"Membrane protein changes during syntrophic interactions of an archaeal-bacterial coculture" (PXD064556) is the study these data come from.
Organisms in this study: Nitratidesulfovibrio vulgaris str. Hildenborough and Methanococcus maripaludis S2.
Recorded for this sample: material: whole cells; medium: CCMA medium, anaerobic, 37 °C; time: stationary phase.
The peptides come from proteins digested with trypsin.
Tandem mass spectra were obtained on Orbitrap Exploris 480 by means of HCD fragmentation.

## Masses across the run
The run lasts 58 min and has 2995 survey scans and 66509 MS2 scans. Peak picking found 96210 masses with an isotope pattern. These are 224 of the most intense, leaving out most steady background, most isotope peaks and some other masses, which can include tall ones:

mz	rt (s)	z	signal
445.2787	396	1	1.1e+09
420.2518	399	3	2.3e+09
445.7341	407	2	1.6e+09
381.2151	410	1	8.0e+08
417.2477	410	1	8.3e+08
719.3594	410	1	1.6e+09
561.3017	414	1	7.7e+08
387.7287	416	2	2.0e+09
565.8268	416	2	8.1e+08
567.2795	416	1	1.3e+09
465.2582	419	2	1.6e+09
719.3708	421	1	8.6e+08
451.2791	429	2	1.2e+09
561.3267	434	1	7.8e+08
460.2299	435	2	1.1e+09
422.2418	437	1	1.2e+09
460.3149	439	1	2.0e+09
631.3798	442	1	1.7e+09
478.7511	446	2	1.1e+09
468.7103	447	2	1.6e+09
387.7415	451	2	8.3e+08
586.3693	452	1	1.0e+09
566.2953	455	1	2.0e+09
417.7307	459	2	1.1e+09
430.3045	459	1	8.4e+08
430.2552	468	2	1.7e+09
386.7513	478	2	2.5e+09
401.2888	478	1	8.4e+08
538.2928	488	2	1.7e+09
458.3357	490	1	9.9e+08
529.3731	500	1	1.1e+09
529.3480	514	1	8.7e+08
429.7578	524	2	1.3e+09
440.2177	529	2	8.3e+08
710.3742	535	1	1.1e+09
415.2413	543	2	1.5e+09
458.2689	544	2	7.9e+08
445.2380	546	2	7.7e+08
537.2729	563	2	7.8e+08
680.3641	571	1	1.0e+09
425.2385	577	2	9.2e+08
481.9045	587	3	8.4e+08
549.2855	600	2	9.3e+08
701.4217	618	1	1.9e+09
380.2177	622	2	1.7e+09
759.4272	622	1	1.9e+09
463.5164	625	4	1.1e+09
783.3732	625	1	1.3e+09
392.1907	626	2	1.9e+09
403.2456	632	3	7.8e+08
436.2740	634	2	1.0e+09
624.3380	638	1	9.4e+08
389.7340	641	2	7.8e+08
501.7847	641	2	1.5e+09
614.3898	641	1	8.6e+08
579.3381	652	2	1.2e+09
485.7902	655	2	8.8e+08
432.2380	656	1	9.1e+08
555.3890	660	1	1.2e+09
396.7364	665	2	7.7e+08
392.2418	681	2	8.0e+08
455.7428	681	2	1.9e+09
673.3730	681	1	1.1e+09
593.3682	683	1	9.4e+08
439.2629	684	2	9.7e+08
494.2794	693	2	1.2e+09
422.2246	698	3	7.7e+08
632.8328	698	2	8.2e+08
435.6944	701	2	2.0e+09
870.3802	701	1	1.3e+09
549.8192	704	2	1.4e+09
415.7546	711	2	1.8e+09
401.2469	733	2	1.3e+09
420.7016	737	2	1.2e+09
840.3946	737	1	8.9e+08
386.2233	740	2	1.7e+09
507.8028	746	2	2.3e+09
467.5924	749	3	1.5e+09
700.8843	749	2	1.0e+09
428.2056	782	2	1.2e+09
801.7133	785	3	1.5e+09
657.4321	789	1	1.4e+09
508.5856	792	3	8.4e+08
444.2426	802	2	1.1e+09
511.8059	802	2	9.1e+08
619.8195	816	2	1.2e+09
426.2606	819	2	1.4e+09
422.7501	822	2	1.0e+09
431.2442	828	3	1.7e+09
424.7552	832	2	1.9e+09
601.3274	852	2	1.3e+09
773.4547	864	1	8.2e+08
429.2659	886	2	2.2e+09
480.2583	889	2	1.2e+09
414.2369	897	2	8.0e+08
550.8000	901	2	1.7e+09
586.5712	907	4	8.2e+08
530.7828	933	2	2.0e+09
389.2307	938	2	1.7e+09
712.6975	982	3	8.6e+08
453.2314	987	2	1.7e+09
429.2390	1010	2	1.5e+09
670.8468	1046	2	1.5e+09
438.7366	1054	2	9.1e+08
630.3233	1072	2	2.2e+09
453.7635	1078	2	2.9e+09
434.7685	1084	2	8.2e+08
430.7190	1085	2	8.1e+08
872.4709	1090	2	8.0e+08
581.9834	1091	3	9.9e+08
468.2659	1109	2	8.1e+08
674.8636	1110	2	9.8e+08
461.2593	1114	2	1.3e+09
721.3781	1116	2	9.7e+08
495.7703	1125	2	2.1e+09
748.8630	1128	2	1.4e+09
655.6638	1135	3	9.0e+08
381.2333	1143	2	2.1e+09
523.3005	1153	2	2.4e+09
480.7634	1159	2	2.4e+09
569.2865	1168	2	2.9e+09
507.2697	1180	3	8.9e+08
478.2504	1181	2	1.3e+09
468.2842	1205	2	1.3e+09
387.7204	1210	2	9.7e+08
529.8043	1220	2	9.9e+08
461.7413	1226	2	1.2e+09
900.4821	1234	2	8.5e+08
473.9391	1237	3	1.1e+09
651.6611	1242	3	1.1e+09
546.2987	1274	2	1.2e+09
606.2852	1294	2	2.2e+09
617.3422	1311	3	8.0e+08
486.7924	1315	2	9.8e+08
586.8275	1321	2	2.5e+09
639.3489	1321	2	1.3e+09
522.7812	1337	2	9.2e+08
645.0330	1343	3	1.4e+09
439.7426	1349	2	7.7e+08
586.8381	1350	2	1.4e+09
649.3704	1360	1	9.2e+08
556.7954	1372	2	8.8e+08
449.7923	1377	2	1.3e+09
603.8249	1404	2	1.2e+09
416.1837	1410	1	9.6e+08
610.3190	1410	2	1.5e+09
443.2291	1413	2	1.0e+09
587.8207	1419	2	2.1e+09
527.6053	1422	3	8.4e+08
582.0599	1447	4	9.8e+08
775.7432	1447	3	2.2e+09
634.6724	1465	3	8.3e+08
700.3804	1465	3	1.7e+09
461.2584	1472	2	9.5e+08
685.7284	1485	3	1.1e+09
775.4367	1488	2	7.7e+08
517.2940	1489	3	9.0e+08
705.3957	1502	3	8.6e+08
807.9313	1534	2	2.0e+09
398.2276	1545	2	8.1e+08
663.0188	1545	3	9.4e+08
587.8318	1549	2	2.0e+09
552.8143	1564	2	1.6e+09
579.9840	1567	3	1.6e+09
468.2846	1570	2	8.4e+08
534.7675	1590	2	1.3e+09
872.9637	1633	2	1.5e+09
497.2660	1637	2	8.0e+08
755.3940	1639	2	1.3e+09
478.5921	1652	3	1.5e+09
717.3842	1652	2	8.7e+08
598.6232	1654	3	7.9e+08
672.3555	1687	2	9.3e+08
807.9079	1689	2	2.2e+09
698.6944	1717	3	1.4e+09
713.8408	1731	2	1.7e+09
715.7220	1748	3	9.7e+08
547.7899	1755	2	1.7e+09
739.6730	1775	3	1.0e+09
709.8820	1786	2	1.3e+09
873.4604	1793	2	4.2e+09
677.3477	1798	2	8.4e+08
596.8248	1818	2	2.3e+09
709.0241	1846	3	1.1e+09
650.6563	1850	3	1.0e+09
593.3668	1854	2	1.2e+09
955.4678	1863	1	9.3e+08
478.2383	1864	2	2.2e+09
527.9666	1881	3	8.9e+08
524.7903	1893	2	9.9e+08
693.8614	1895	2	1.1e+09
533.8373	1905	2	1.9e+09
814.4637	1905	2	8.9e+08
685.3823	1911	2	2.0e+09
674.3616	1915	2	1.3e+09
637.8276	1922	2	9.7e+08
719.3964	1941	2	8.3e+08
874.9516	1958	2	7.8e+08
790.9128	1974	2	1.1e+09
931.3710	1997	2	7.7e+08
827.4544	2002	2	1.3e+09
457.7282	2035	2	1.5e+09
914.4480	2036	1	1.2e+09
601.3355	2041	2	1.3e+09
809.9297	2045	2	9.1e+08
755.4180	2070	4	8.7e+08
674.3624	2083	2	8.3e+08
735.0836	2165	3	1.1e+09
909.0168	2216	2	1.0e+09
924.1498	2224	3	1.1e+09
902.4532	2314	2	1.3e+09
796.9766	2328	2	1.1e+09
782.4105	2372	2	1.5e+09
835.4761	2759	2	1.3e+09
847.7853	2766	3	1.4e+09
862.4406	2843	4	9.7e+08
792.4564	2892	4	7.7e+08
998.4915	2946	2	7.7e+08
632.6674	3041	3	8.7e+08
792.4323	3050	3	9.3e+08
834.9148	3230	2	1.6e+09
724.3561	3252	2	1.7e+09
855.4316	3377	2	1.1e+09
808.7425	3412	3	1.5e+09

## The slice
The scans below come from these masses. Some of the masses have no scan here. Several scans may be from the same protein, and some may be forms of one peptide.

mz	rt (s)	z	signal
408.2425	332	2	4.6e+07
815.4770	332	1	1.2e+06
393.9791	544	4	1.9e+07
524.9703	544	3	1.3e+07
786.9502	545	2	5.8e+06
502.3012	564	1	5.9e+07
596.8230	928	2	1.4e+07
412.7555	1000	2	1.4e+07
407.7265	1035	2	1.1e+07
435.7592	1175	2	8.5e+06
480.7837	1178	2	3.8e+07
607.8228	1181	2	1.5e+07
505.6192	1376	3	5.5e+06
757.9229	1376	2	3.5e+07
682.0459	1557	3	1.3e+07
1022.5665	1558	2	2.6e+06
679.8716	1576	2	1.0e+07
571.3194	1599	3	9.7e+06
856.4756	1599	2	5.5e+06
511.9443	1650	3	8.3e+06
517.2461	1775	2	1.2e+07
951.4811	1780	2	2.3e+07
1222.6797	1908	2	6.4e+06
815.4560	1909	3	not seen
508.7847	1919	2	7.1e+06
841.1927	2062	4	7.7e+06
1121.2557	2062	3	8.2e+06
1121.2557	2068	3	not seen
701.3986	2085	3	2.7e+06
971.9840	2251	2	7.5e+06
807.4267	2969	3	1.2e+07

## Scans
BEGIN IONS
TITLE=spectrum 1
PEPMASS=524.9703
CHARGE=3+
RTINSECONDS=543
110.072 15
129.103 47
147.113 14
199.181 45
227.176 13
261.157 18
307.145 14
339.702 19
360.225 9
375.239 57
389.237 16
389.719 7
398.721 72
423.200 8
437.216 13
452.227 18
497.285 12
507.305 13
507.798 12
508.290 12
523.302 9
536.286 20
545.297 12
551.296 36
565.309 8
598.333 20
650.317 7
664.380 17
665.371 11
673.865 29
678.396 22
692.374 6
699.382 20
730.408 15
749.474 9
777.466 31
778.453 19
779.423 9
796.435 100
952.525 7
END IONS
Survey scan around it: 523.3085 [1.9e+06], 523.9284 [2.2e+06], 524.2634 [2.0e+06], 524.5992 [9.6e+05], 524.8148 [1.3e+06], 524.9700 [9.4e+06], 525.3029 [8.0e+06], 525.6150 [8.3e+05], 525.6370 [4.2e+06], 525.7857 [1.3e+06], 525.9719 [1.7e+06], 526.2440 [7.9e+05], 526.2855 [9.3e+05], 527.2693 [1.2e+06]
Fragment ions:
| m/z | ion |
|---|---|
| 110.072 | immonium H |
| 129.103 | y1-H2O+ |
| 147.113 | y1+ |
| 199.181 | a2+ |
| 227.176 | b2+ |
| 261.157 | y2+ |
| 339.702 | b6++ |
| 360.225 | y3+ |
| 389.237 | b7++ |
| 389.719 | y7-H2O++ |
| 398.721 | y7++ |
| 423.200 | EHGV internal |
| 437.216 | PTTH internal |
| 452.227 | KEHG internal |
| 497.285 | y4+ |
| 508.290 | LKEH internal |
| 536.286 | y10-H2O++ |
| 545.297 | y10++ |
| 598.333 | y5+ |
| 673.865 | y12++ |
| 678.396 | b6+ |
| 699.382 | y6+ |
| 730.408 | y13++ |
| 749.474 | a7+ |
| 777.466 | b7+ |
| 796.435 | y7+ |
| 952.525 | y9+ |
Interpretation: LLKEHGVPTTHVNK, 99%

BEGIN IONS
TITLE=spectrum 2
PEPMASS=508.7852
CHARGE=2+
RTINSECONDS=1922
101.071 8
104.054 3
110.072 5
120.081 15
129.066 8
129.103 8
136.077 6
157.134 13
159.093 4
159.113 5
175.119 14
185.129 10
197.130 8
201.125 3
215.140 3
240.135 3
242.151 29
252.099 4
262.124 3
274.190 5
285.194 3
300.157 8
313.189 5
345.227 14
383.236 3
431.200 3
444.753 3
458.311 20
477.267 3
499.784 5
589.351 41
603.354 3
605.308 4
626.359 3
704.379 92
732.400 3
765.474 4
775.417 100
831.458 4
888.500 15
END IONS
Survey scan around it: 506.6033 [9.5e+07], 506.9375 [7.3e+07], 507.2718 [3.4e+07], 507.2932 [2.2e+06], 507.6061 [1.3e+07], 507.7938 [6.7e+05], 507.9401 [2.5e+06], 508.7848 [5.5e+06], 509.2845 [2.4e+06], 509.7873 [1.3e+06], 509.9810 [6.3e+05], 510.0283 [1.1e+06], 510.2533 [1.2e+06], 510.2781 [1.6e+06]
Fragment ions:
| m/z | ion |
|---|---|
| 101.071 | a2+ |
| 104.054 | immonium M |
| 129.066 | b2+ |
| 157.134 | AL-CO internal |
| 175.119 | y1+ |
| 185.129 | AL internal |
| 242.151 | b3+ |
| 274.190 | y2+ |
| 285.194 | a4+ |
| 300.157 | LAD internal |
| 313.189 | b4+ |
| 345.227 | y3+ |
| 431.200 | LADM internal |
| 444.753 | y8++ |
| 458.311 | y4+ |
| 499.784 | precursor-H2O++ |
| 589.351 | y5+ |
| 704.379 | y6+ |
| 775.417 | y7+ |
| 888.500 | y8+ |
Interpretation: GALADMLAVR, 99%

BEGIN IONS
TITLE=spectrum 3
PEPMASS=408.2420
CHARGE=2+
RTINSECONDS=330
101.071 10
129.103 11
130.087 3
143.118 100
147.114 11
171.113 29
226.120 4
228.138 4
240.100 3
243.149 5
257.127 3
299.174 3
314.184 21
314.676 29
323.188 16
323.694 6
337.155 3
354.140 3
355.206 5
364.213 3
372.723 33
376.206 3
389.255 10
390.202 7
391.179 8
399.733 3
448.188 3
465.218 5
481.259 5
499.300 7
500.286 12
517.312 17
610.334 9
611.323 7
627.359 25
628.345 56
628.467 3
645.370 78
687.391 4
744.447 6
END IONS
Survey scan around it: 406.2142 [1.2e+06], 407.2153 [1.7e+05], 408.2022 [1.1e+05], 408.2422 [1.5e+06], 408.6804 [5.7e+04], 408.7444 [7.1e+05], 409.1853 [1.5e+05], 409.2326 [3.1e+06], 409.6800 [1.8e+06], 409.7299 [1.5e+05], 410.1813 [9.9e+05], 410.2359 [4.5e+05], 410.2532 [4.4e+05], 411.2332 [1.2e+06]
Fragment ions:
| m/z | ion |
|---|---|
| 101.071 | immonium Q |
| 129.103 | y1-H2O+ |
| 130.087 | y1-NH3+ |
| 143.118 | a2+ |
| 147.114 | y1+ |
| 171.113 | b2+ |
| 257.127 | QQ internal |
| 299.174 | b3+ |
| 314.676 | y5-NH3++ |
| 323.188 | y5++ |
| 364.213 | y6-NH3++ |
| 372.723 | y6++ |
| 389.255 | y3+ |
| 399.733 | precursor-NH3++ |
| 499.300 | y4-H2O+ |
| 500.286 | y4-NH3+ |
| 517.312 | y4+ |
| 628.345 | y5-NH3+ |
| 645.370 | y5+ |
| 744.447 | y6+ |
Interpretation: AVQQNKK, 99%

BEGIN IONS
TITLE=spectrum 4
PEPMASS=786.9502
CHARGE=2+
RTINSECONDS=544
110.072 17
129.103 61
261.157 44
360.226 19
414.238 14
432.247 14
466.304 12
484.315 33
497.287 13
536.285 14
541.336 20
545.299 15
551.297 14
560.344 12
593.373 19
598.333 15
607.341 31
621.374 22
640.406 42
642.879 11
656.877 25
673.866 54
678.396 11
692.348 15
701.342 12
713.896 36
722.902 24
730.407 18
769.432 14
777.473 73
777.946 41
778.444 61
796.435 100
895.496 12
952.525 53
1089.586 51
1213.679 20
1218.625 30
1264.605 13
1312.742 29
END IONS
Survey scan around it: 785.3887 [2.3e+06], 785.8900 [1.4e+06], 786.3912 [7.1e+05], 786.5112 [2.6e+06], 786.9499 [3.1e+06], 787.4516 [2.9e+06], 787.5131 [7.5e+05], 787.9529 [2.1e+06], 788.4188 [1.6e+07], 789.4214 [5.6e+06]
The same neutral mass as scan 1, in a different charge state and at about the same time. The peaks in common include that scan's y3+, y4+, y5+, y7+, y9+, y10++, y12++ and y13++.
Fragment ions:
| m/z | ion |
|---|---|
| 110.072 | immonium H |
| 129.103 | y1-H2O+ |
| 261.157 | y2+ |
| 360.226 | y3+ |
| 466.304 | b4-H2O+ |
| 484.315 | b4+ |
| 497.287 | y4+ |
| 536.285 | y10-H2O++ |
| 545.299 | y10++ |
| 598.333 | y5+ |
| 607.341 | b11++ |
| 621.374 | b5+ |
| 656.877 | b12++ |
| 673.866 | y12++ |
| 678.396 | b6+ |
| 713.896 | b13++ |
| 730.407 | y13++ |
| 777.946 | precursor-H2O++ |
| 778.444 | precursor-NH3++ |
| 796.435 | y7+ |
| 895.496 | y8+ |
| 952.525 | y9+ |
| 1089.586 | y10+ |
| 1213.679 | b11+ |
| 1218.625 | y11+ |
| 1312.742 | b12+ |
Interpretation: LLKEHGVPTTHVNK, 99%

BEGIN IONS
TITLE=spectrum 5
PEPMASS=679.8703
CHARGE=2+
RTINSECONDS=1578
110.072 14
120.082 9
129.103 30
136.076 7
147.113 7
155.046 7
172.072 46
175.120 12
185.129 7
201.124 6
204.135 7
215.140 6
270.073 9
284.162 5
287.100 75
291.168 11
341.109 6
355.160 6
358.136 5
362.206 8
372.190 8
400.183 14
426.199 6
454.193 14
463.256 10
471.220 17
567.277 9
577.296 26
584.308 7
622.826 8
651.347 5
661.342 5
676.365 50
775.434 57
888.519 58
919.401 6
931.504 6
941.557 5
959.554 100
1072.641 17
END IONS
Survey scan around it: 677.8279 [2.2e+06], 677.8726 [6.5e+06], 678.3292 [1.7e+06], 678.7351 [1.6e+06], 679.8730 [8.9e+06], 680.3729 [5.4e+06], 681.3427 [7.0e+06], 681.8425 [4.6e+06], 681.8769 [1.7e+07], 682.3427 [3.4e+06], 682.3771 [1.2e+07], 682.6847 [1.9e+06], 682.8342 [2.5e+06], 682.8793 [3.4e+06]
Fragment ions:
| m/z | ion |
|---|---|
| 129.103 | y1-H2O+ |
| 147.113 | y1+ |
| 155.046 | b2-NH3+ |
| 172.072 | b2+ |
| 185.129 | IA internal |
| 204.135 | y2+ |
| 270.073 | b3-NH3+ |
| 287.100 | b3+ |
| 291.168 | y3+ |
| 362.206 | y4+ |
| 372.190 | a4+ |
| 400.183 | b4+ |
| 454.193 | b5-NH3+ |
| 463.256 | y5+ |
| 471.220 | b5+ |
| 567.277 | b6-NH3+ |
| 577.296 | y6+ |
| 584.308 | b6+ |
| 676.365 | y7+ |
| 775.434 | y8+ |
| 888.519 | y9+ |
| 959.554 | y10+ |
| 1072.641 | y11+ |
Interpretation: NGDIALVVNTASGK, 99%

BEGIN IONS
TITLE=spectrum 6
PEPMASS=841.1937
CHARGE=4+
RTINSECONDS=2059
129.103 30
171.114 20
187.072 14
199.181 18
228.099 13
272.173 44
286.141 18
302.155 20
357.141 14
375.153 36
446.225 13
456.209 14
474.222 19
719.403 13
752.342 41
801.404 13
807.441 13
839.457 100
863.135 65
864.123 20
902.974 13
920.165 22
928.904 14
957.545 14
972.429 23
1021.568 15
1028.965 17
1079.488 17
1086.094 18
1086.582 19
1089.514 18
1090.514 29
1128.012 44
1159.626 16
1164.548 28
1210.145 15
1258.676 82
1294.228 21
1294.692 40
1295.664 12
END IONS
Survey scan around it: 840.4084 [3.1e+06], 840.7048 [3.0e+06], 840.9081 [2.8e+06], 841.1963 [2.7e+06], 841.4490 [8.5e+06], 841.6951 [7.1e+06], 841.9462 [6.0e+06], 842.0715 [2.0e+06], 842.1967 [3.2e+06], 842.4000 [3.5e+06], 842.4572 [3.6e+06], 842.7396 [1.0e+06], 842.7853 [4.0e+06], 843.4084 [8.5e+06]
Fragment ions:
| m/z | ion |
|---|---|
| 129.103 | y1-H2O+ |
| 171.114 | GI internal |
| 187.072 | GE internal |
| 228.099 | b3-H2O+ |
| 286.141 | GEV internal |
| 302.155 | MGI internal |
| 357.141 | b4-H2O+ |
| 375.153 | b4+ |
| 446.225 | a5+ |
| 456.209 | b5-H2O+ |
| 474.222 | b5+ |
| 719.403 | y14++ |
| 839.457 | y23+++ |
| 863.135 | y24+++ |
| 1021.568 | y19++ |
| 1086.094 | y20++ |
| 1159.626 | y21++ |
| 1210.145 | y22++ |
| 1258.676 | y23++ |
Interpretation: STGEVMGIAPTFEEAYLKGQLAGGQRLPQQGK, 90%

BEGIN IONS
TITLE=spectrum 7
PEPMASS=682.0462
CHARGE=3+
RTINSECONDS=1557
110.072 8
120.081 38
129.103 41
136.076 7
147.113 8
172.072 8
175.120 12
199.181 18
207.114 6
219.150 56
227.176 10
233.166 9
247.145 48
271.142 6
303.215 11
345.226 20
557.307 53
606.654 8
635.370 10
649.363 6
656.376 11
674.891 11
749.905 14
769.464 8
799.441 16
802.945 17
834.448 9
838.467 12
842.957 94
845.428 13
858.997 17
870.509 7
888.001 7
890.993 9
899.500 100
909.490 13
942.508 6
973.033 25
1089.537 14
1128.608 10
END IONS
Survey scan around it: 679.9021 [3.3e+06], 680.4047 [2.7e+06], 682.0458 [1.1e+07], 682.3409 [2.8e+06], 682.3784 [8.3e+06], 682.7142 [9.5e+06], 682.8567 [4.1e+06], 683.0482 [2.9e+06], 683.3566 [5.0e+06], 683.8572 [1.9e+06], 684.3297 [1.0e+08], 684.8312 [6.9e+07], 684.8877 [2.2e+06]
Fragment ions:
| m/z | ion |
|---|---|
| 120.081 | immonium F |
| 175.120 | y1+ |
| 219.150 | a2+ |
| 247.145 | b2+ |
| 345.226 | y3+ |
| 557.307 | y5+ |
| 635.370 | y11++ |
| 656.376 | y6+ |
| 749.905 | y13++ |
| 769.464 | y7+ |
| 799.441 | y14++ |
| 834.448 | y15-NH3++ |
| 842.957 | y15++ |
| 870.509 | y8+ |
| 890.993 | b16-H2O++ |
| 899.500 | y16++ |
| 973.033 | y17++ |
Interpretation: VFISVNDRDKTLVPDVAR, 99%

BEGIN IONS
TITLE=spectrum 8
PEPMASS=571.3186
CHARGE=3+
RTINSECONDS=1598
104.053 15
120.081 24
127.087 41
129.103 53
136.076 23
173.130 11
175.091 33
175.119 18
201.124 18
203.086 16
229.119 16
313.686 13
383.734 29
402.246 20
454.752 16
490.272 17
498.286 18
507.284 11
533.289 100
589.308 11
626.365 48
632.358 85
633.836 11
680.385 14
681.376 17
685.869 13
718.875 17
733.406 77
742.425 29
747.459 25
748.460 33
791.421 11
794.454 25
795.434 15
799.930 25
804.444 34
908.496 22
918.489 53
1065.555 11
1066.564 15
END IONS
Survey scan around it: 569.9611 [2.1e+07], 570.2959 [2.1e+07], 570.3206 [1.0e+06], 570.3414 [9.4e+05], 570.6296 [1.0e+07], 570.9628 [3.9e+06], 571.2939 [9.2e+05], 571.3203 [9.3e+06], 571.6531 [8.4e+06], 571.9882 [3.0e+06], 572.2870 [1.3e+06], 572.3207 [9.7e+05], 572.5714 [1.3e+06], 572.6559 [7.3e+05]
Fragment ions:
| m/z | ion |
|---|---|
| 104.053 | immonium M |
| 175.119 | y1+ |
| 201.124 | a2+ |
| 229.119 | b2+ |
| 313.686 | b5++ |
| 402.246 | y3+ |
| 454.752 | b8++ |
| 490.272 | b9++ |
| 533.289 | y4+ |
| 626.365 | b5+ |
| 632.358 | y5+ |
| 685.869 | y12++ |
| 733.406 | y6+ |
| 791.421 | y14-NH3++ |
| 794.454 | b7+ |
| 799.930 | y14++ |
| 804.444 | y7+ |
| 908.496 | b8+ |
| 918.489 | y8+ |
Interpretation: LDLRQPANATVMNLR, 99%

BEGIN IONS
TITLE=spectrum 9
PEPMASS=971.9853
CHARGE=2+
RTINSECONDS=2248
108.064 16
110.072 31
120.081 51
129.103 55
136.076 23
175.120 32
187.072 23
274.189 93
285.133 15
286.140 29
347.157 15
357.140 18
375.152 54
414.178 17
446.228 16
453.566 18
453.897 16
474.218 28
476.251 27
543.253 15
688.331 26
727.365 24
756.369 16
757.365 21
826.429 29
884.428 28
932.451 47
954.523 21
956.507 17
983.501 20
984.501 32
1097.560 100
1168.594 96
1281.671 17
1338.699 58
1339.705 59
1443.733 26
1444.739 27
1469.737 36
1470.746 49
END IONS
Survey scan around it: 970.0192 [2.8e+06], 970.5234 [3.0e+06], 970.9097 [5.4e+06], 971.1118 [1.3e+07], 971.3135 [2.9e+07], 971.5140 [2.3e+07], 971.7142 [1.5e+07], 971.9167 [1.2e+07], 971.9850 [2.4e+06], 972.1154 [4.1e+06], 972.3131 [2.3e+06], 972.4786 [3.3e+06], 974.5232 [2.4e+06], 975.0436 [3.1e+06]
Fragment ions:
| m/z | ion |
|---|---|
| 120.081 | immonium F |
| 129.103 | y1-H2O+ |
| 136.076 | immonium Y |
| 286.140 | GEV internal |
| 347.157 | a4+ |
| 357.140 | b4-H2O+ |
| 375.152 | b4+ |
| 446.228 | a5+ |
| 474.218 | b5+ |
| 757.365 | b8-H2O+ |
| 1097.560 | y9+ |
| 1168.594 | y10+ |
| 1281.671 | y11+ |
| 1338.699 | y12+ |
| 1339.705 | y12+ M+1 |
| 1469.737 | y13+ |
| 1470.746 | y13+ M+1 |
Interpretation: STGEVMGIAPTFEEAYLK, 90%

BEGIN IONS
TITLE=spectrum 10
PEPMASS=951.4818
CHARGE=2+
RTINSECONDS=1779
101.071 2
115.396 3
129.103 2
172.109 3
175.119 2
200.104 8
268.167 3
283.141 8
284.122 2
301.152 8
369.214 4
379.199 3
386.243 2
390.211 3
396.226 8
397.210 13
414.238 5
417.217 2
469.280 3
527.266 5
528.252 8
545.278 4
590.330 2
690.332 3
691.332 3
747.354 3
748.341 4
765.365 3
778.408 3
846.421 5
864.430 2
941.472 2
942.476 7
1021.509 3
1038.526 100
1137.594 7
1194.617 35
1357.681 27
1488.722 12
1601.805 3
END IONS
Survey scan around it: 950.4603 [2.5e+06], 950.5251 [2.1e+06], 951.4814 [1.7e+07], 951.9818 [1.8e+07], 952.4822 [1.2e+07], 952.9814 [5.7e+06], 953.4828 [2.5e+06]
Fragment ions:
| m/z | ion |
|---|---|
| 101.071 | a1+ |
| 172.109 | a2+ |
| 175.119 | y1+ |
| 200.104 | b2+ |
| 283.141 | b3-H2O+ |
| 284.122 | b3-NH3+ |
| 301.152 | b3+ |
| 386.243 | a4+ |
| 390.211 | y4+ |
| 396.226 | b4-H2O+ |
| 397.210 | b4-NH3+ |
| 414.238 | b4+ |
| 417.217 | ATLM internal |
| 527.266 | b5-H2O+ |
| 528.252 | b5-NH3+ |
| 545.278 | b5+ |
| 590.330 | y6+ |
| 690.332 | b6-H2O+ |
| 747.354 | b7-H2O+ |
| 748.341 | b7-NH3+ |
| 765.365 | b7+ |
| 778.408 | y8+ |
| 846.421 | b8-H2O+ |
| 864.430 | b8+ |
| 941.472 | y9+ |
| 942.476 | precursor-H2O++ |
| 1038.526 | y10+ |
| 1137.594 | y11+ |
| 1194.617 | y12+ |
| 1357.681 | y13+ |
| 1488.722 | y14+ |
| 1601.805 | y15+ |
Interpretation: QATLMYGVPYSTTVSGAR, 99%

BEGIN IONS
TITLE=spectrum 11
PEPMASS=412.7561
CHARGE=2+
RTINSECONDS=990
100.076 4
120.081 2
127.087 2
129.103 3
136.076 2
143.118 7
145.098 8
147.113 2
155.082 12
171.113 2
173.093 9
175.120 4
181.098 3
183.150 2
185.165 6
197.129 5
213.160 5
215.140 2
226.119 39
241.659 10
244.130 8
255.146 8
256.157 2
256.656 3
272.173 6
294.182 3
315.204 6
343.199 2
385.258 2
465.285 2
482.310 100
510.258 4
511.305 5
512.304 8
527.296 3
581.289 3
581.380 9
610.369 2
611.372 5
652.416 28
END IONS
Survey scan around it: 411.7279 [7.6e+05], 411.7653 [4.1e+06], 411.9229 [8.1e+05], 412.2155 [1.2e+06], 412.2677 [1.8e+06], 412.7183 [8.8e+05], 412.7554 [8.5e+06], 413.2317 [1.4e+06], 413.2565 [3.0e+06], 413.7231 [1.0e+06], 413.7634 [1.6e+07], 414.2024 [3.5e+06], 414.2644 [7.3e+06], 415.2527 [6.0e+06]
Fragment ions:
| m/z | ion |
|---|---|
| 143.118 | AV-CO internal |
| 145.098 | a2+ |
| 155.082 | b2-H2O+ |
| 171.113 | AV internal |
| 173.093 | b2+ |
| 175.120 | y1+ |
| 197.129 | VP internal |
| 226.119 | b3-H2O+ |
| 241.659 | y4++ |
| 244.130 | b3+ |
| 255.146 | y2-NH3+ |
| 272.173 | y2+ |
| 315.204 | a4+ |
| 343.199 | b4+ |
| 385.258 | y3+ |
| 465.285 | y4-NH3+ |
| 482.310 | y4+ |
| 581.380 | y5+ |
| 652.416 | y6+ |
Interpretation: ATAVPLPR, 99%

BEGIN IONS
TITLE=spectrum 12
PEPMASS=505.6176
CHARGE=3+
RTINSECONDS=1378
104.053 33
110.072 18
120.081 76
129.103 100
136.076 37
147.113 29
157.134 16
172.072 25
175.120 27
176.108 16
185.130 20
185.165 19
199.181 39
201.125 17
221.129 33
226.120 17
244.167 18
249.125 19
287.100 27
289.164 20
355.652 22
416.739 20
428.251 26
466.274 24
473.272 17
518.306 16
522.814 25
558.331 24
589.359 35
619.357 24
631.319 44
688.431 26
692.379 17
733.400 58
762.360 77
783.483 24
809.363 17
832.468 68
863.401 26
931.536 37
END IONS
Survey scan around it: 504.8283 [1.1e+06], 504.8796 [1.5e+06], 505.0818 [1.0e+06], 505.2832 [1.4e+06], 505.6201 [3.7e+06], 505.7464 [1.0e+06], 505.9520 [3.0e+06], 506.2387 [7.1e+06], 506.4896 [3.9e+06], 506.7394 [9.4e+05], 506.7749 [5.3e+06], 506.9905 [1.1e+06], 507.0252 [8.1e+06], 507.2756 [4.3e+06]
Relative to scan 5, the neutral mass is about 156.10 Da heavier. Shared peaks include that scan's b2+ and b3+. Moved by the same mass: scan 5's y4+ to 518.306 (y5+ here), y5+ to 619.357 (y6+ here), y6+ to 733.400 (y7+ here), y7+ to 832.468 (y8+ here), y8+ to 931.536 (y9+ here).
Fragment ions:
| m/z | ion |
|---|---|
| 172.072 | b2+ |
| 175.120 | y1+ |
| 287.100 | b3+ |
| 416.739 | y8++ |
| 466.274 | y9++ |
| 518.306 | y5+ |
| 522.814 | y10++ |
| 558.331 | y11++ |
| 619.357 | y6+ |
| 733.400 | y7+ |
| 832.468 | y8+ |
| 931.536 | y9+ |
Interpretation: NGDIALVVNTASGKR, 99%

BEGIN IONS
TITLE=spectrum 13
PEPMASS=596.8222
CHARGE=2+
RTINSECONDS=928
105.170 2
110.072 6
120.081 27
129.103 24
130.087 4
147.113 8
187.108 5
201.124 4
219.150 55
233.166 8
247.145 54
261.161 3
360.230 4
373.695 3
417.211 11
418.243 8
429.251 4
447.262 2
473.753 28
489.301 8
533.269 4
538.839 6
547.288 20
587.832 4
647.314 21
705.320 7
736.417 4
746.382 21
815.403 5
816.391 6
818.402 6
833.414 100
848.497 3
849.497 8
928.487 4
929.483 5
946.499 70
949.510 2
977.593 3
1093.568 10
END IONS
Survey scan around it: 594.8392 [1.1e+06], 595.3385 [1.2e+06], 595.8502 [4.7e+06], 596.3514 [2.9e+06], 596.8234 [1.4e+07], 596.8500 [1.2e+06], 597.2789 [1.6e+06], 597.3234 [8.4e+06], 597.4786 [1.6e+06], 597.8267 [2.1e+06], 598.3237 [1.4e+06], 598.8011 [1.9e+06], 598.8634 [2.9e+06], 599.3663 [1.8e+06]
Compared with scan 7, the neutral mass is about 851.49 Da lighter. Shared peaks include scan 7's b2+. Moved by the same mass, divided by the ion's charge: scan 7's y14++ to 373.695 (y6++ here), y15++ to 417.211 (y7++ here), y16++ to 473.753 (y8++ here), y17++ to 547.288 (y9++ here).
Fragment ions:
| m/z | ion |
|---|---|
| 120.081 | immonium F |
| 129.103 | y1-H2O+ |
| 130.087 | y1-NH3+ |
| 147.113 | y1+ |
| 187.108 | SV internal |
| 201.124 | IS internal |
| 219.150 | a2+ |
| 233.166 | FI-CO internal |
| 247.145 | b2+ |
| 261.161 | FI internal |
| 360.230 | b3+ |
| 373.695 | y6++ |
| 417.211 | y7++ |
| 418.243 | y3+ |
| 429.251 | b4-H2O+ |
| 447.262 | b4+ |
| 473.753 | y8++ |
| 533.269 | y4+ |
| 547.288 | y9++ |
| 647.314 | y5+ |
| 746.382 | y6+ |
| 815.403 | y7-H2O+ |
| 816.391 | y7-NH3+ |
| 833.414 | y7+ |
| 928.487 | y8-H2O+ |
| 946.499 | y8+ |
| 1093.568 | y9+ |
Interpretation: VFISVNDRDK, 99%

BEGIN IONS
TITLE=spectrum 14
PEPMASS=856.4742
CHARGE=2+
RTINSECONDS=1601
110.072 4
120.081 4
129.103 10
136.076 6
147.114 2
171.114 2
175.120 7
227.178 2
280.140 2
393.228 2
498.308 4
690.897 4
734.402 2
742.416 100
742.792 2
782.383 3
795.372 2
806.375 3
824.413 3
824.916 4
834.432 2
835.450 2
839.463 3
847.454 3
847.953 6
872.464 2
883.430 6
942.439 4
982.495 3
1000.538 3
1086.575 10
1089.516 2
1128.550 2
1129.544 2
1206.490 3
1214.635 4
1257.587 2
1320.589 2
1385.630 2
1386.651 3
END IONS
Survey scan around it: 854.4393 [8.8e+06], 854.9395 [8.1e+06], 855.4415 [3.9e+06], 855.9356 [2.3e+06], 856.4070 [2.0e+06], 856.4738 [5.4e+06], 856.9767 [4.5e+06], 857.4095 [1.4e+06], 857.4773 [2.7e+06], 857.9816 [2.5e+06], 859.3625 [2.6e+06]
Fragment ions:
| m/z | ion |
|---|---|
| 175.120 | y1+ |
| 498.308 | b4+ |
| 742.416 | y13++ |
| 847.953 | precursor-NH3++ |
| 1086.575 | y10+ |
| 1214.635 | y11+ |
Interpretation: LDLRQPANATVMNLR, 90%

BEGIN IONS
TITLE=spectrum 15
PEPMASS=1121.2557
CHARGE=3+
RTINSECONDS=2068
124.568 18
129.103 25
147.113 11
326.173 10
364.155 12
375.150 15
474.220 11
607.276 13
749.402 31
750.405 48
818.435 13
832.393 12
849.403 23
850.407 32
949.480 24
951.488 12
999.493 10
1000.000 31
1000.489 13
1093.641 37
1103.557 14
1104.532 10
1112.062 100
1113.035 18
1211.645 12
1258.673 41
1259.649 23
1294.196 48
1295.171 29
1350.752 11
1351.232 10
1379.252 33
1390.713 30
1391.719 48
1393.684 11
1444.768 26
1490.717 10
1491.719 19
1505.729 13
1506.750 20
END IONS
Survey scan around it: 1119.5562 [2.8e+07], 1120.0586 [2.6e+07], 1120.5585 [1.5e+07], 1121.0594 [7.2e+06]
The same neutral mass as scan 6, in a different charge state and at about the same time. Shared peaks include scan 6's b4+, b5+ and y23++.
Fragment ions:
| m/z | ion |
|---|---|
| 129.103 | y1-H2O+ |
| 147.113 | y1+ |
| 364.155 | EAY internal |
| 375.150 | b4+ |
| 474.220 | b5+ |
| 1103.557 | b21-NH3++ |
| 1112.062 | b21++ |
| 1258.673 | y23++ |
| 1259.649 | b25-H2O++ |
| 1294.196 | y24++ |
| 1350.752 | y25++ |
| 1379.252 | y26++ |
| 1444.768 | y27++ |
| 1506.750 | b29-H2O++ |
Interpretation: STGEVMGIAPTFEEAYLKGQLAGGQRLPQQGK, 90%

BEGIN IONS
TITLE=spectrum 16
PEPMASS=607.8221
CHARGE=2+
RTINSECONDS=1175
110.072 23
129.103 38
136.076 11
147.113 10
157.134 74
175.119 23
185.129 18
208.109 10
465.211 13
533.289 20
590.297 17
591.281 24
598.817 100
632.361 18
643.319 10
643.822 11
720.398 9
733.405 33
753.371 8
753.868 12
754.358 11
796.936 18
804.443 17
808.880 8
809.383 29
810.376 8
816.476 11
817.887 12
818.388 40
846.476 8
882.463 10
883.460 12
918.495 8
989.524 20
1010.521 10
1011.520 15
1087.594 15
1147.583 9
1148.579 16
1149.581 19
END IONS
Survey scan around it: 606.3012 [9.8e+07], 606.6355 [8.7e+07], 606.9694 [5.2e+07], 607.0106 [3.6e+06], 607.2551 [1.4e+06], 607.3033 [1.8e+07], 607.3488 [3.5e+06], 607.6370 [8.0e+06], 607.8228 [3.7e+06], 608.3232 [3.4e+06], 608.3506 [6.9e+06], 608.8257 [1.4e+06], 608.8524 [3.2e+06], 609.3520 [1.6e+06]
Against scan 8, the neutral mass is about 497.30 Da lighter. Recurring here: scan 8's y1+, y4+, y5+, y6+, y7+ and y8+.
Fragment ions:
| m/z | ion |
|---|---|
| 175.119 | y1+ |
| 208.109 | b2-H2O+ |
| 465.211 | b5-NH3+ |
| 533.289 | y4+ |
| 598.817 | precursor-H2O++ |
| 632.361 | y5+ |
| 733.405 | y6+ |
| 804.443 | y7+ |
| 918.495 | y8+ |
| 989.524 | y9+ |
Interpretation: QPANATVMNLR, 99%

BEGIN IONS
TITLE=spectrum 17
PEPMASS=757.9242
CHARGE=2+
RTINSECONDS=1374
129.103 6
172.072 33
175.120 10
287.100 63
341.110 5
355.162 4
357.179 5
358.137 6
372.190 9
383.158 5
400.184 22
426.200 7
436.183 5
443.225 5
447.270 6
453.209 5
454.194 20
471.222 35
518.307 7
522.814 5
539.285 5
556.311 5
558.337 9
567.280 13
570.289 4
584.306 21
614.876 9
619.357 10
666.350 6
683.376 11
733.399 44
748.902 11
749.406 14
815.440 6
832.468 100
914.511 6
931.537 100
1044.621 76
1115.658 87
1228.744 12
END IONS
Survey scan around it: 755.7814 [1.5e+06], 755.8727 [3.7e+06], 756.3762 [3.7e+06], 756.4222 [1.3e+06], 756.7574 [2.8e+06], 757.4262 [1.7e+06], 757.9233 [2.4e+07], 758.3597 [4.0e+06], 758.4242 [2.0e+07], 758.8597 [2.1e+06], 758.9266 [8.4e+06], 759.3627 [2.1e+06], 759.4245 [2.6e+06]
The same neutral mass as scan 12, at another charge and at about the same time. Shared peaks include scan 12's y1+, y5+, y6+, y7+, y8+, y9+, y10++ and y11++.
Fragment ions:
| m/z | ion |
|---|---|
| 172.072 | b2+ |
| 175.120 | y1+ |
| 287.100 | b3+ |
| 357.179 | GDIA internal |
| 372.190 | a4+ |
| 383.158 | b4-NH3+ |
| 400.184 | b4+ |
| 443.225 | a5+ |
| 447.270 | y4+ |
| 453.209 | b5-H2O+ |
| 454.194 | b5-NH3+ |
| 471.222 | b5+ |
| 518.307 | y5+ |
| 522.814 | y10++ |
| 556.311 | a6+ |
| 558.337 | y11++ |
| 567.280 | b6-NH3+ |
| 584.306 | b6+ |
| 614.876 | y12++ |
| 619.357 | y6+ |
| 666.350 | b7-NH3+ |
| 683.376 | b7+ |
| 733.399 | y7+ |
| 749.406 | precursor-NH3++ |
| 815.440 | y8-NH3+ |
| 832.468 | y8+ |
| 914.511 | y9-NH3+ |
| 931.537 | y9+ |
| 1044.621 | y10+ |
| 1115.658 | y11+ |
| 1228.744 | y12+ |
Interpretation: NGDIALVVNTASGKR, 99%

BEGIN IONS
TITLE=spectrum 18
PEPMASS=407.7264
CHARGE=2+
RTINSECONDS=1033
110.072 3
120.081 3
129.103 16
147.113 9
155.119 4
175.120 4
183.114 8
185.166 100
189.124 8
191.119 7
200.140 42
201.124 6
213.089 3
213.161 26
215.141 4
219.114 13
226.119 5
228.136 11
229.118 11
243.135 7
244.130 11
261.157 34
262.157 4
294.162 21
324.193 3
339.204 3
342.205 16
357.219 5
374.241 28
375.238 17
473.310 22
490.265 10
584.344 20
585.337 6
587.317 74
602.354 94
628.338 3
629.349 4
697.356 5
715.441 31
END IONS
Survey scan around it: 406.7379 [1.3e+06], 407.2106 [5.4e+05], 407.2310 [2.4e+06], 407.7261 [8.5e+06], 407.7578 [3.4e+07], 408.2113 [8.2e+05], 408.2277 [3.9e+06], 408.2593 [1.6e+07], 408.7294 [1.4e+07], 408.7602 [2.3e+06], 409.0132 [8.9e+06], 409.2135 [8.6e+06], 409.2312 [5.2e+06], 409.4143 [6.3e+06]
Fragment ions: -
Interpretation: unassigned

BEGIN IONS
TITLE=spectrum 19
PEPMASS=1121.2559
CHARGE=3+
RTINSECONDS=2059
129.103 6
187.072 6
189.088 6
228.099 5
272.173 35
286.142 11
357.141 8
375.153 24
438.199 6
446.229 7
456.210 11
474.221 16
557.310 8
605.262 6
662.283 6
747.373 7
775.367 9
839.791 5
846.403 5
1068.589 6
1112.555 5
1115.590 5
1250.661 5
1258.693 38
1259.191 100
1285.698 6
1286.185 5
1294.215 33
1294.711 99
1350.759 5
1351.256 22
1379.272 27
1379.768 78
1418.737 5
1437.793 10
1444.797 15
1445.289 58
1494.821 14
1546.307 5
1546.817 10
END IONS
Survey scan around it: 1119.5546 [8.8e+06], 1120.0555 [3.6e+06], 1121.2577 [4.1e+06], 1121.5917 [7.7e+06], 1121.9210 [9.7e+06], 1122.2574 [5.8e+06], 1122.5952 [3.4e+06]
Fragment ions:
| m/z | ion |
|---|---|
| 129.103 | y1-H2O+ |
| 189.088 | b2+ |
| 228.099 | b3-H2O+ |
| 357.141 | b4-H2O+ |
| 375.153 | b4+ |
| 446.229 | a5+ |
| 456.210 | b5-H2O+ |
| 474.221 | b5+ |
| 557.310 | y5+ |
| 605.262 | b6+ |
| 662.283 | b7+ |
| 747.373 | a8+ |
| 775.367 | b8+ |
| 846.403 | b9+ |
| 1068.589 | y10+ |
| 1437.793 | y14+ |
Interpretation: STGEVMGIAPTFEEAYLKGQLAGGQRLPQQGK, 90%

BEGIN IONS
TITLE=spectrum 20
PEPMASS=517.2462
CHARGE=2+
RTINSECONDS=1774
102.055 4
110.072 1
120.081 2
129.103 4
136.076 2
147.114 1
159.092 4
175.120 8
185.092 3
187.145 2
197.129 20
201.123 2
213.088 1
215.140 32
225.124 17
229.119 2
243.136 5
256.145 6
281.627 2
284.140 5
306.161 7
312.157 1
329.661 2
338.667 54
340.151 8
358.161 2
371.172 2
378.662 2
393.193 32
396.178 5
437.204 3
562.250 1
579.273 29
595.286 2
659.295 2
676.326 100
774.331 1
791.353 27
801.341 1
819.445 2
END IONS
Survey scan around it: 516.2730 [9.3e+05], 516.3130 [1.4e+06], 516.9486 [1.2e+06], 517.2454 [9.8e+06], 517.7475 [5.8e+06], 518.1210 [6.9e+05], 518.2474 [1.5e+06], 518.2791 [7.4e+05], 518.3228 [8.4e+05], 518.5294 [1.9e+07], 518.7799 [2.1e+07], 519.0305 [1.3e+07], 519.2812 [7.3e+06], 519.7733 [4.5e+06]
Fragment ions:
| m/z | ion |
|---|---|
| 102.055 | a1+ |
| 159.092 | immonium W |
| 175.120 | y1+ |
| 185.092 | DP-CO internal |
| 201.123 | LD-CO internal |
| 213.088 | DP internal |
| 215.140 | a2+ |
| 225.124 | b2-H2O+ |
| 229.119 | LD internal |
| 243.136 | b2+ |
| 256.145 | PW-CO internal |
| 281.627 | y4-NH3++ |
| 284.140 | PW internal |
| 306.161 | y2+ |
| 329.661 | y5-H2O++ |
| 338.667 | y5++ |
| 340.151 | b3-H2O+ |
| 358.161 | b3+ |
| 371.172 | PWS internal |
| 393.193 | y3+ |
| 396.178 | y6++ |
| 437.204 | b4-H2O+ |
| 562.250 | y4-NH3+ |
| 579.273 | y4+ |
| 659.295 | y5-NH3+ |
| 676.326 | y5+ |
| 774.331 | y6-NH3+ |
| 791.353 | y6+ |
Interpretation: ELDPWSMR, 99%

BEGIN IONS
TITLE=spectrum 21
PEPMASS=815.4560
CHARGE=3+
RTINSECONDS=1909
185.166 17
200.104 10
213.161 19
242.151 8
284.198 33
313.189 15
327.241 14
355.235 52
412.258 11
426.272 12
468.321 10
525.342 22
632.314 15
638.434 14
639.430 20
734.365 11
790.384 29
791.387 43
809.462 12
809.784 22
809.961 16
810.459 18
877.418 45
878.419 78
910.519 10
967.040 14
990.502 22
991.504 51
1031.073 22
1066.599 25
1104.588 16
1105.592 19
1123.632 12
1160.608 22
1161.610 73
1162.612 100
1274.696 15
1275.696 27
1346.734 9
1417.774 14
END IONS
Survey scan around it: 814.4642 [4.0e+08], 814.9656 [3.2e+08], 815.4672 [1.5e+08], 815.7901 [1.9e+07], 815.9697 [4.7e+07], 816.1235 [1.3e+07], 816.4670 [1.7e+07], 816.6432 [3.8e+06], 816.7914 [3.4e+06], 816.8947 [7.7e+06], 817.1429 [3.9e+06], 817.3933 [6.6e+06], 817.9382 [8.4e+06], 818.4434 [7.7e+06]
Fragment ions:
| m/z | ion |
|---|---|
| 200.104 | b2+ |
| 313.189 | b3+ |
| 809.784 | precursor-NH3+++ |
| 809.961 | y15++ |
| 810.459 | y15++ M+1 |
| 967.040 | y18++ |
| 1031.073 | y20++ |
| 1066.599 | y21++ |
Interpretation: QAIAGANSIGYPVVVRPSYVLGGR, 60%
Likely also present: IVAAIGLLSGTGAANSGR (2+, m/z 814.46): b2+ 213.161, b3+ 284.198, b4+ 355.235, b5+ 468.321, b6+ 525.342, y7+ 632.314, y9+ 790.384, y10+ 877.418, y11+ 990.502, y13+ 1160.608

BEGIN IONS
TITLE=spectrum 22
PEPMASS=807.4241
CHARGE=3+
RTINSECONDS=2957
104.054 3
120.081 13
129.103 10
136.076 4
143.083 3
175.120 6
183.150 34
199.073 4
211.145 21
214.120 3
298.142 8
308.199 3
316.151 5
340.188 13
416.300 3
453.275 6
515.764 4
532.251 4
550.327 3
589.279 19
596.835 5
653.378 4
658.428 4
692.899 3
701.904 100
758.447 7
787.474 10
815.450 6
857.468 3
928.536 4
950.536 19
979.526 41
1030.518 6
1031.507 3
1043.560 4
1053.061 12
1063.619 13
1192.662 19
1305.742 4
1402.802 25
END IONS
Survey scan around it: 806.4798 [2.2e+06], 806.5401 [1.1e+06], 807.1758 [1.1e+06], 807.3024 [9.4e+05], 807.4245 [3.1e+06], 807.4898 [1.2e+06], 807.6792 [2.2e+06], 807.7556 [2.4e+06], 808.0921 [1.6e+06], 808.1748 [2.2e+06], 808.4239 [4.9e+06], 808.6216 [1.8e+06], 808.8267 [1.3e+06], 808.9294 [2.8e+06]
Fragment ions:
| m/z | ion |
|---|---|
| 104.054 | immonium M |
| 120.081 | immonium F |
| 175.120 | y1+ |
| 199.073 | b2-H2O+ |
| 298.142 | b3-H2O+ |
| 316.151 | b3+ |
| 589.279 | y5+ |
| 815.450 | y7+ |
| 857.468 | y15++ |
| 928.536 | y8+ |
| 979.526 | y17++ |
| 1043.560 | y9+ |
| 1053.061 | y18++ |
Interpretation: ESVFPFNRFPGVDILLGPEMR, 90%

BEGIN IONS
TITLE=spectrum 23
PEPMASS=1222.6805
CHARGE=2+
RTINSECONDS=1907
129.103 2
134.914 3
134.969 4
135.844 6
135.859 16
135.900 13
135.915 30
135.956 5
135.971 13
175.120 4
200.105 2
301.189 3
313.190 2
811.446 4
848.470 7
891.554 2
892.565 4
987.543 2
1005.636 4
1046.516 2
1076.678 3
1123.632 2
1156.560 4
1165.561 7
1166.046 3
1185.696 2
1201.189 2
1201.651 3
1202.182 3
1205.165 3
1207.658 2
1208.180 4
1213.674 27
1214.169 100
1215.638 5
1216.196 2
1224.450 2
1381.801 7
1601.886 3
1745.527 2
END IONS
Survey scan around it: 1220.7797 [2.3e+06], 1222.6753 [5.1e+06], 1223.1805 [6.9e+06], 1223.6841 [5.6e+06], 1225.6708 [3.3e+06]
Fragment ions:
| m/z | ion |
|---|---|
| 175.120 | y1+ |
| 200.105 | b2+ |
| 313.190 | b3+ |
| 848.470 | y8+ |
| 987.543 | y9-NH3+ |
| 1213.674 | precursor-H2O++ |
| 1214.169 | precursor-NH3++ |
| 1381.801 | y13-NH3+ |
| 1601.886 | y15-NH3+ |
Interpretation: QAIAGANSIGYPVVVRPSYVLGGR, 60%

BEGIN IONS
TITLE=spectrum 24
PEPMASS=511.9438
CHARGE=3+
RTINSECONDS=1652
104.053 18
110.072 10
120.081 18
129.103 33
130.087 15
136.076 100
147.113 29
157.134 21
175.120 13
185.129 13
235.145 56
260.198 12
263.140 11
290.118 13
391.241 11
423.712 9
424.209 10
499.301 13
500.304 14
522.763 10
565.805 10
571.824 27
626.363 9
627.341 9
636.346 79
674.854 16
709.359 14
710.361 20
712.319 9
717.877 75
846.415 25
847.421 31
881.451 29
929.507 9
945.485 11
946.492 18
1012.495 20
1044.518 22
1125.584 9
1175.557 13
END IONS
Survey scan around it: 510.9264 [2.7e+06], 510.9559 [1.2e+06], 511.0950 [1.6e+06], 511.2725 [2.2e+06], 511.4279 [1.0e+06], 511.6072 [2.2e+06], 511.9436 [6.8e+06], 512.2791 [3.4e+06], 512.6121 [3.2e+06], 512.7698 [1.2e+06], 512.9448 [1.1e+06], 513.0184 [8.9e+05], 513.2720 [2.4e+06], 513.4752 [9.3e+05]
Fragment ions:
| m/z | ion |
|---|---|
| 104.053 | immonium M |
| 129.103 | y1-H2O+ |
| 130.087 | y1-NH3+ |
| 136.076 | immonium Y |
| 147.113 | y1+ |
| 235.145 | a2+ |
| 260.198 | y2+ |
| 263.140 | b2+ |
| 391.241 | y3+ |
| 571.824 | y10++ |
| 627.341 | y11-H2O++ |
| 636.346 | y11++ |
| 709.359 | y12-NH3++ |
| 717.877 | y12++ |
| 1125.584 | b10-H2O+ |
Interpretation: VYEGRPNIVDMIK, 95%

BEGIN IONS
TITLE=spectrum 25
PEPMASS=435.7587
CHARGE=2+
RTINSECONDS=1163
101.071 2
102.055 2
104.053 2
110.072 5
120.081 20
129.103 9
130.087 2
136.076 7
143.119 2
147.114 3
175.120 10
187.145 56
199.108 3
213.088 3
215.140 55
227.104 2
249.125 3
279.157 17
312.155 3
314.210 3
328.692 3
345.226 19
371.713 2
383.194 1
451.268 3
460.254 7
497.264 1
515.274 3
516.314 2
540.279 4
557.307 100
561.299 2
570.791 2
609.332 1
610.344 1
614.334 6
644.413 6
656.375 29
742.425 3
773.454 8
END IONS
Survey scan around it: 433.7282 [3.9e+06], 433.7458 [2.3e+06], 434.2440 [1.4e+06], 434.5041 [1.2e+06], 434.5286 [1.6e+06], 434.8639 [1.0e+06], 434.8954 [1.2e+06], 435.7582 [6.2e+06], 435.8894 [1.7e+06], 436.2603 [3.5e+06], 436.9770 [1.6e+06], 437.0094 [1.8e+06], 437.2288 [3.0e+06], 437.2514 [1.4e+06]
Against scan 7, the neutral mass is about 1173.61 Da lighter. Recurring here: scan 7's y1+, y3+, y5+ and y6+.
Fragment ions:
| m/z | ion |
|---|---|
| 175.120 | y1+ |
| 187.145 | a2+ |
| 213.088 | PD internal |
| 215.140 | b2+ |
| 279.157 | y5++ |
| 312.155 | VPD internal |
| 314.210 | b3+ |
| 328.692 | y6++ |
| 345.226 | y3+ |
| 383.194 | PDVA internal |
| 460.254 | y4+ |
| 540.279 | y5-NH3+ |
| 557.307 | y5+ |
| 656.375 | y6+ |
Interpretation: TLVPDVAR, 99%

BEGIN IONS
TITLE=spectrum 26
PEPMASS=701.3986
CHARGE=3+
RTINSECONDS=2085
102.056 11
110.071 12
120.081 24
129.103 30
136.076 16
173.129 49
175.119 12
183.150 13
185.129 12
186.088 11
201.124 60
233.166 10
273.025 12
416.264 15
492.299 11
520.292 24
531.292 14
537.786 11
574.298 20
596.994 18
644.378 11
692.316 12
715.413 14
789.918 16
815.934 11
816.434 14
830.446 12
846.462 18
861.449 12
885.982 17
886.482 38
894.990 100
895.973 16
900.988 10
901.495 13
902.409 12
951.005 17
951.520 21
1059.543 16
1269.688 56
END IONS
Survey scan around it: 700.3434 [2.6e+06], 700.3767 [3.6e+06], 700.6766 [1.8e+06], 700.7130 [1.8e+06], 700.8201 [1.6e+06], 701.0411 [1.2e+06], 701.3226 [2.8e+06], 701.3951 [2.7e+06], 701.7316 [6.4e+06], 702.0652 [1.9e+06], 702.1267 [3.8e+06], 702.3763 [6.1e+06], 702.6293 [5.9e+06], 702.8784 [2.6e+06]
Fragment ions:
| m/z | ion |
|---|---|
| 110.071 | immonium H |
| 173.129 | a2+ |
| 175.119 | y1+ |
| 185.129 | LA internal |
| 201.124 | b2+ |
| 416.264 | y4+ |
| 520.292 | PLATH internal |
| 531.292 | y5+ |
| 596.994 | y17+++ |
| 644.378 | y6+ |
| 715.413 | y7+ |
| 789.918 | y15++ |
| 830.446 | y8+ |
| 846.462 | y16++ |
| 885.982 | y17-H2O++ |
| 886.482 | y17-NH3++ |
| 894.990 | y17++ |
| 951.520 | y18++ |
| 1059.543 | y10+ |
| 1269.688 | y12+ |
Interpretation: SLLPLATHPLTQDALDAAVR, 99%

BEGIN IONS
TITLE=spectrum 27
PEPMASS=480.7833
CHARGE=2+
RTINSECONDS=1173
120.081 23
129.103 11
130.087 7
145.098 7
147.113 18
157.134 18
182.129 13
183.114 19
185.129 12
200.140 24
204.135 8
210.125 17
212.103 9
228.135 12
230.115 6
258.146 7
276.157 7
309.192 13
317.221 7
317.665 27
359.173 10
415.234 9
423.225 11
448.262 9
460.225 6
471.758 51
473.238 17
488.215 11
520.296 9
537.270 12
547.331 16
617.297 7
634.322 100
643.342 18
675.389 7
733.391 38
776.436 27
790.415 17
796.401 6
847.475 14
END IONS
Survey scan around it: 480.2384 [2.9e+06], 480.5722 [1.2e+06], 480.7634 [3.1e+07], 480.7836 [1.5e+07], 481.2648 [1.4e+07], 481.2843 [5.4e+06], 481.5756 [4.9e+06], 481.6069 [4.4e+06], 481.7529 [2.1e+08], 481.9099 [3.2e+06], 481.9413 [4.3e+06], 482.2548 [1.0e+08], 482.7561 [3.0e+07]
Fragment ions:
| m/z | ion |
|---|---|
| 129.103 | y1-H2O+ |
| 130.087 | y1-NH3+ |
| 147.113 | y1+ |
| 157.134 | a2+ |
| 185.129 | b2+ |
| 204.135 | y2+ |
| 317.221 | y3+ |
| 415.234 | y8-H2O++ |
| 448.262 | y4+ |
| 460.225 | TQVM internal |
| 547.331 | y5+ |
| 675.389 | y6+ |
| 776.436 | y7+ |
| 847.475 | y8+ |
Interpretation: LATQVMLGK, 99%
Likely also present: QVVPNFEK (2+, m/z 480.76): b2+ 228.135, y2+ 276.157, y3+ 423.225, y4+ 537.270, y5+ 634.322, y6+ 733.391

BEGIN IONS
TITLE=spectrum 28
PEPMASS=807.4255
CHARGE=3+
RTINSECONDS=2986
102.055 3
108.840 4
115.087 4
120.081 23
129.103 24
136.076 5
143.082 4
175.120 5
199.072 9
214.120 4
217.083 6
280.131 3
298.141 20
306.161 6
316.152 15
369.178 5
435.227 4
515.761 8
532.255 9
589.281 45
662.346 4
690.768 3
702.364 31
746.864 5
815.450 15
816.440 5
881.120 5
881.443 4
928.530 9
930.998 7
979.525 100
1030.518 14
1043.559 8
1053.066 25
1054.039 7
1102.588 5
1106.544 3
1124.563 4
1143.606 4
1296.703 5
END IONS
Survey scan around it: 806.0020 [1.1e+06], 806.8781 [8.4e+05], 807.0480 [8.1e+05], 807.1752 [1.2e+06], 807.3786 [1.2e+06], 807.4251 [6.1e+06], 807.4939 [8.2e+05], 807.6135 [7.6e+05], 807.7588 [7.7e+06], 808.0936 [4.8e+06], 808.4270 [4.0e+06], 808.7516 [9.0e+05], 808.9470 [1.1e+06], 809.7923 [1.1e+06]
Same precursor as scan 22 and at about the same time. The peaks in common include scan 22's b3+, y1+, y5+, y7+, y8+, y9+, y17++ and y18++.
Fragment ions:
| m/z | ion |
|---|---|
| 102.055 | a1+ |
| 120.081 | immonium F |
| 175.120 | y1+ |
| 199.072 | b2-H2O+ |
| 217.083 | b2+ |
| 298.141 | b3-H2O+ |
| 306.161 | y2+ |
| 316.152 | b3+ |
| 369.178 | PGVD internal |
| 532.255 | y4+ |
| 589.281 | y5+ |
| 662.346 | PFNRF internal |
| 702.364 | y6+ |
| 746.864 | b13++ |
| 815.450 | y7+ |
| 928.530 | y8+ |
| 930.998 | y16++ |
| 979.525 | y17++ |
| 1043.559 | y9+ |
| 1053.066 | y18++ |
| 1102.588 | y19++ |
| 1106.544 | b9-H2O+ |
| 1124.563 | b9+ |
| 1296.703 | y12+ |
Interpretation: ESVFPFNRFPGVDILLGPEMR, 99%

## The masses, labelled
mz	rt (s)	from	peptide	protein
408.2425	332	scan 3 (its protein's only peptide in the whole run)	AVQQNKK	rpmF (rests on one peptide)
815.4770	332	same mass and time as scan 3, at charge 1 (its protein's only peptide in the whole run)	AVQQNKK	rpmF (rests on one peptide)
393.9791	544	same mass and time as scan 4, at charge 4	LLKEHGVPTTHVNK	carB
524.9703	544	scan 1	LLKEHGVPTTHVNK	carB
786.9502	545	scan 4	LLKEHGVPTTHVNK	carB
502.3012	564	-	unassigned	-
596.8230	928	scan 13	VFISVNDRDK	carB
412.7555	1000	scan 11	ATAVPLPR	carB
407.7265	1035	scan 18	unassigned	-
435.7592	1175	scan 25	TLVPDVAR	carB
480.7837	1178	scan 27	LATQVMLGK	carB
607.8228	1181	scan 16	QPANATVMNLR	carB
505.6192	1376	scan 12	NGDIALVVNTASGKR	carB
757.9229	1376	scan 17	NGDIALVVNTASGKR	carB
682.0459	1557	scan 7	VFISVNDRDKTLVPDVAR	carB
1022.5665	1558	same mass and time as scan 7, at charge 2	VFISVNDRDKTLVPDVAR	carB
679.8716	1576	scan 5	NGDIALVVNTASGK	carB
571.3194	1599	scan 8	LDLRQPANATVMNLR	carB
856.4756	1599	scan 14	LDLRQPANATVMNLR	carB
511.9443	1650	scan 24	VYEGRPNIVDMIK	carB
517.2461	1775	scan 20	ELDPWSMR	carB
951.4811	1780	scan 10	QATLMYGVPYSTTVSGAR	carB
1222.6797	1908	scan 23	QAIAGANSIGYPVVVRPSYVLGGR (uncertain)	carB, if the peptide is right
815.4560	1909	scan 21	QAIAGANSIGYPVVVRPSYVLGGR (uncertain)	carB, if the peptide is right
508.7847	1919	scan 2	GALADMLAVR	Amidohydrolase family protein (Q727F5)
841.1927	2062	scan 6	STGEVMGIAPTFEEAYLKGQLAGGQRLPQQGK	carB
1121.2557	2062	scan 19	STGEVMGIAPTFEEAYLKGQLAGGQRLPQQGK	carB
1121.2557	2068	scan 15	STGEVMGIAPTFEEAYLKGQLAGGQRLPQQGK	carB
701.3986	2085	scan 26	SLLPLATHPLTQDALDAAVR	Amidohydrolase family protein (Q727F5)
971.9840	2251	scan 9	STGEVMGIAPTFEEAYLK	carB
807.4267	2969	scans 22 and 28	ESVFPFNRFPGVDILLGPEMR	carB

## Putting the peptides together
- Scans 1, 4, 5, 6, 7, 8, 9, 10, 11, 12, 13, 14, 15, 16, 17, 19, 20, 22, 24, 25, 27 and 28: 16 peptides of Carbamoyl phosphate synthase large chain (carB, Q72FQ1, Nitratidesulfovibrio vulgaris). These scans cover residues 689-703, 860-876, 880-887, 896-966, 984-1025 and 1035-1052 of its 1077 residues. Scans 21 and 23 may belong here too.
- Scans 2 and 26: 2 peptides of Amidohydrolase family protein (DVU_2900, Q727F5, Nitratidesulfovibrio vulgaris). These scans cover residues 101-120 and 237-246 of its 399 residues.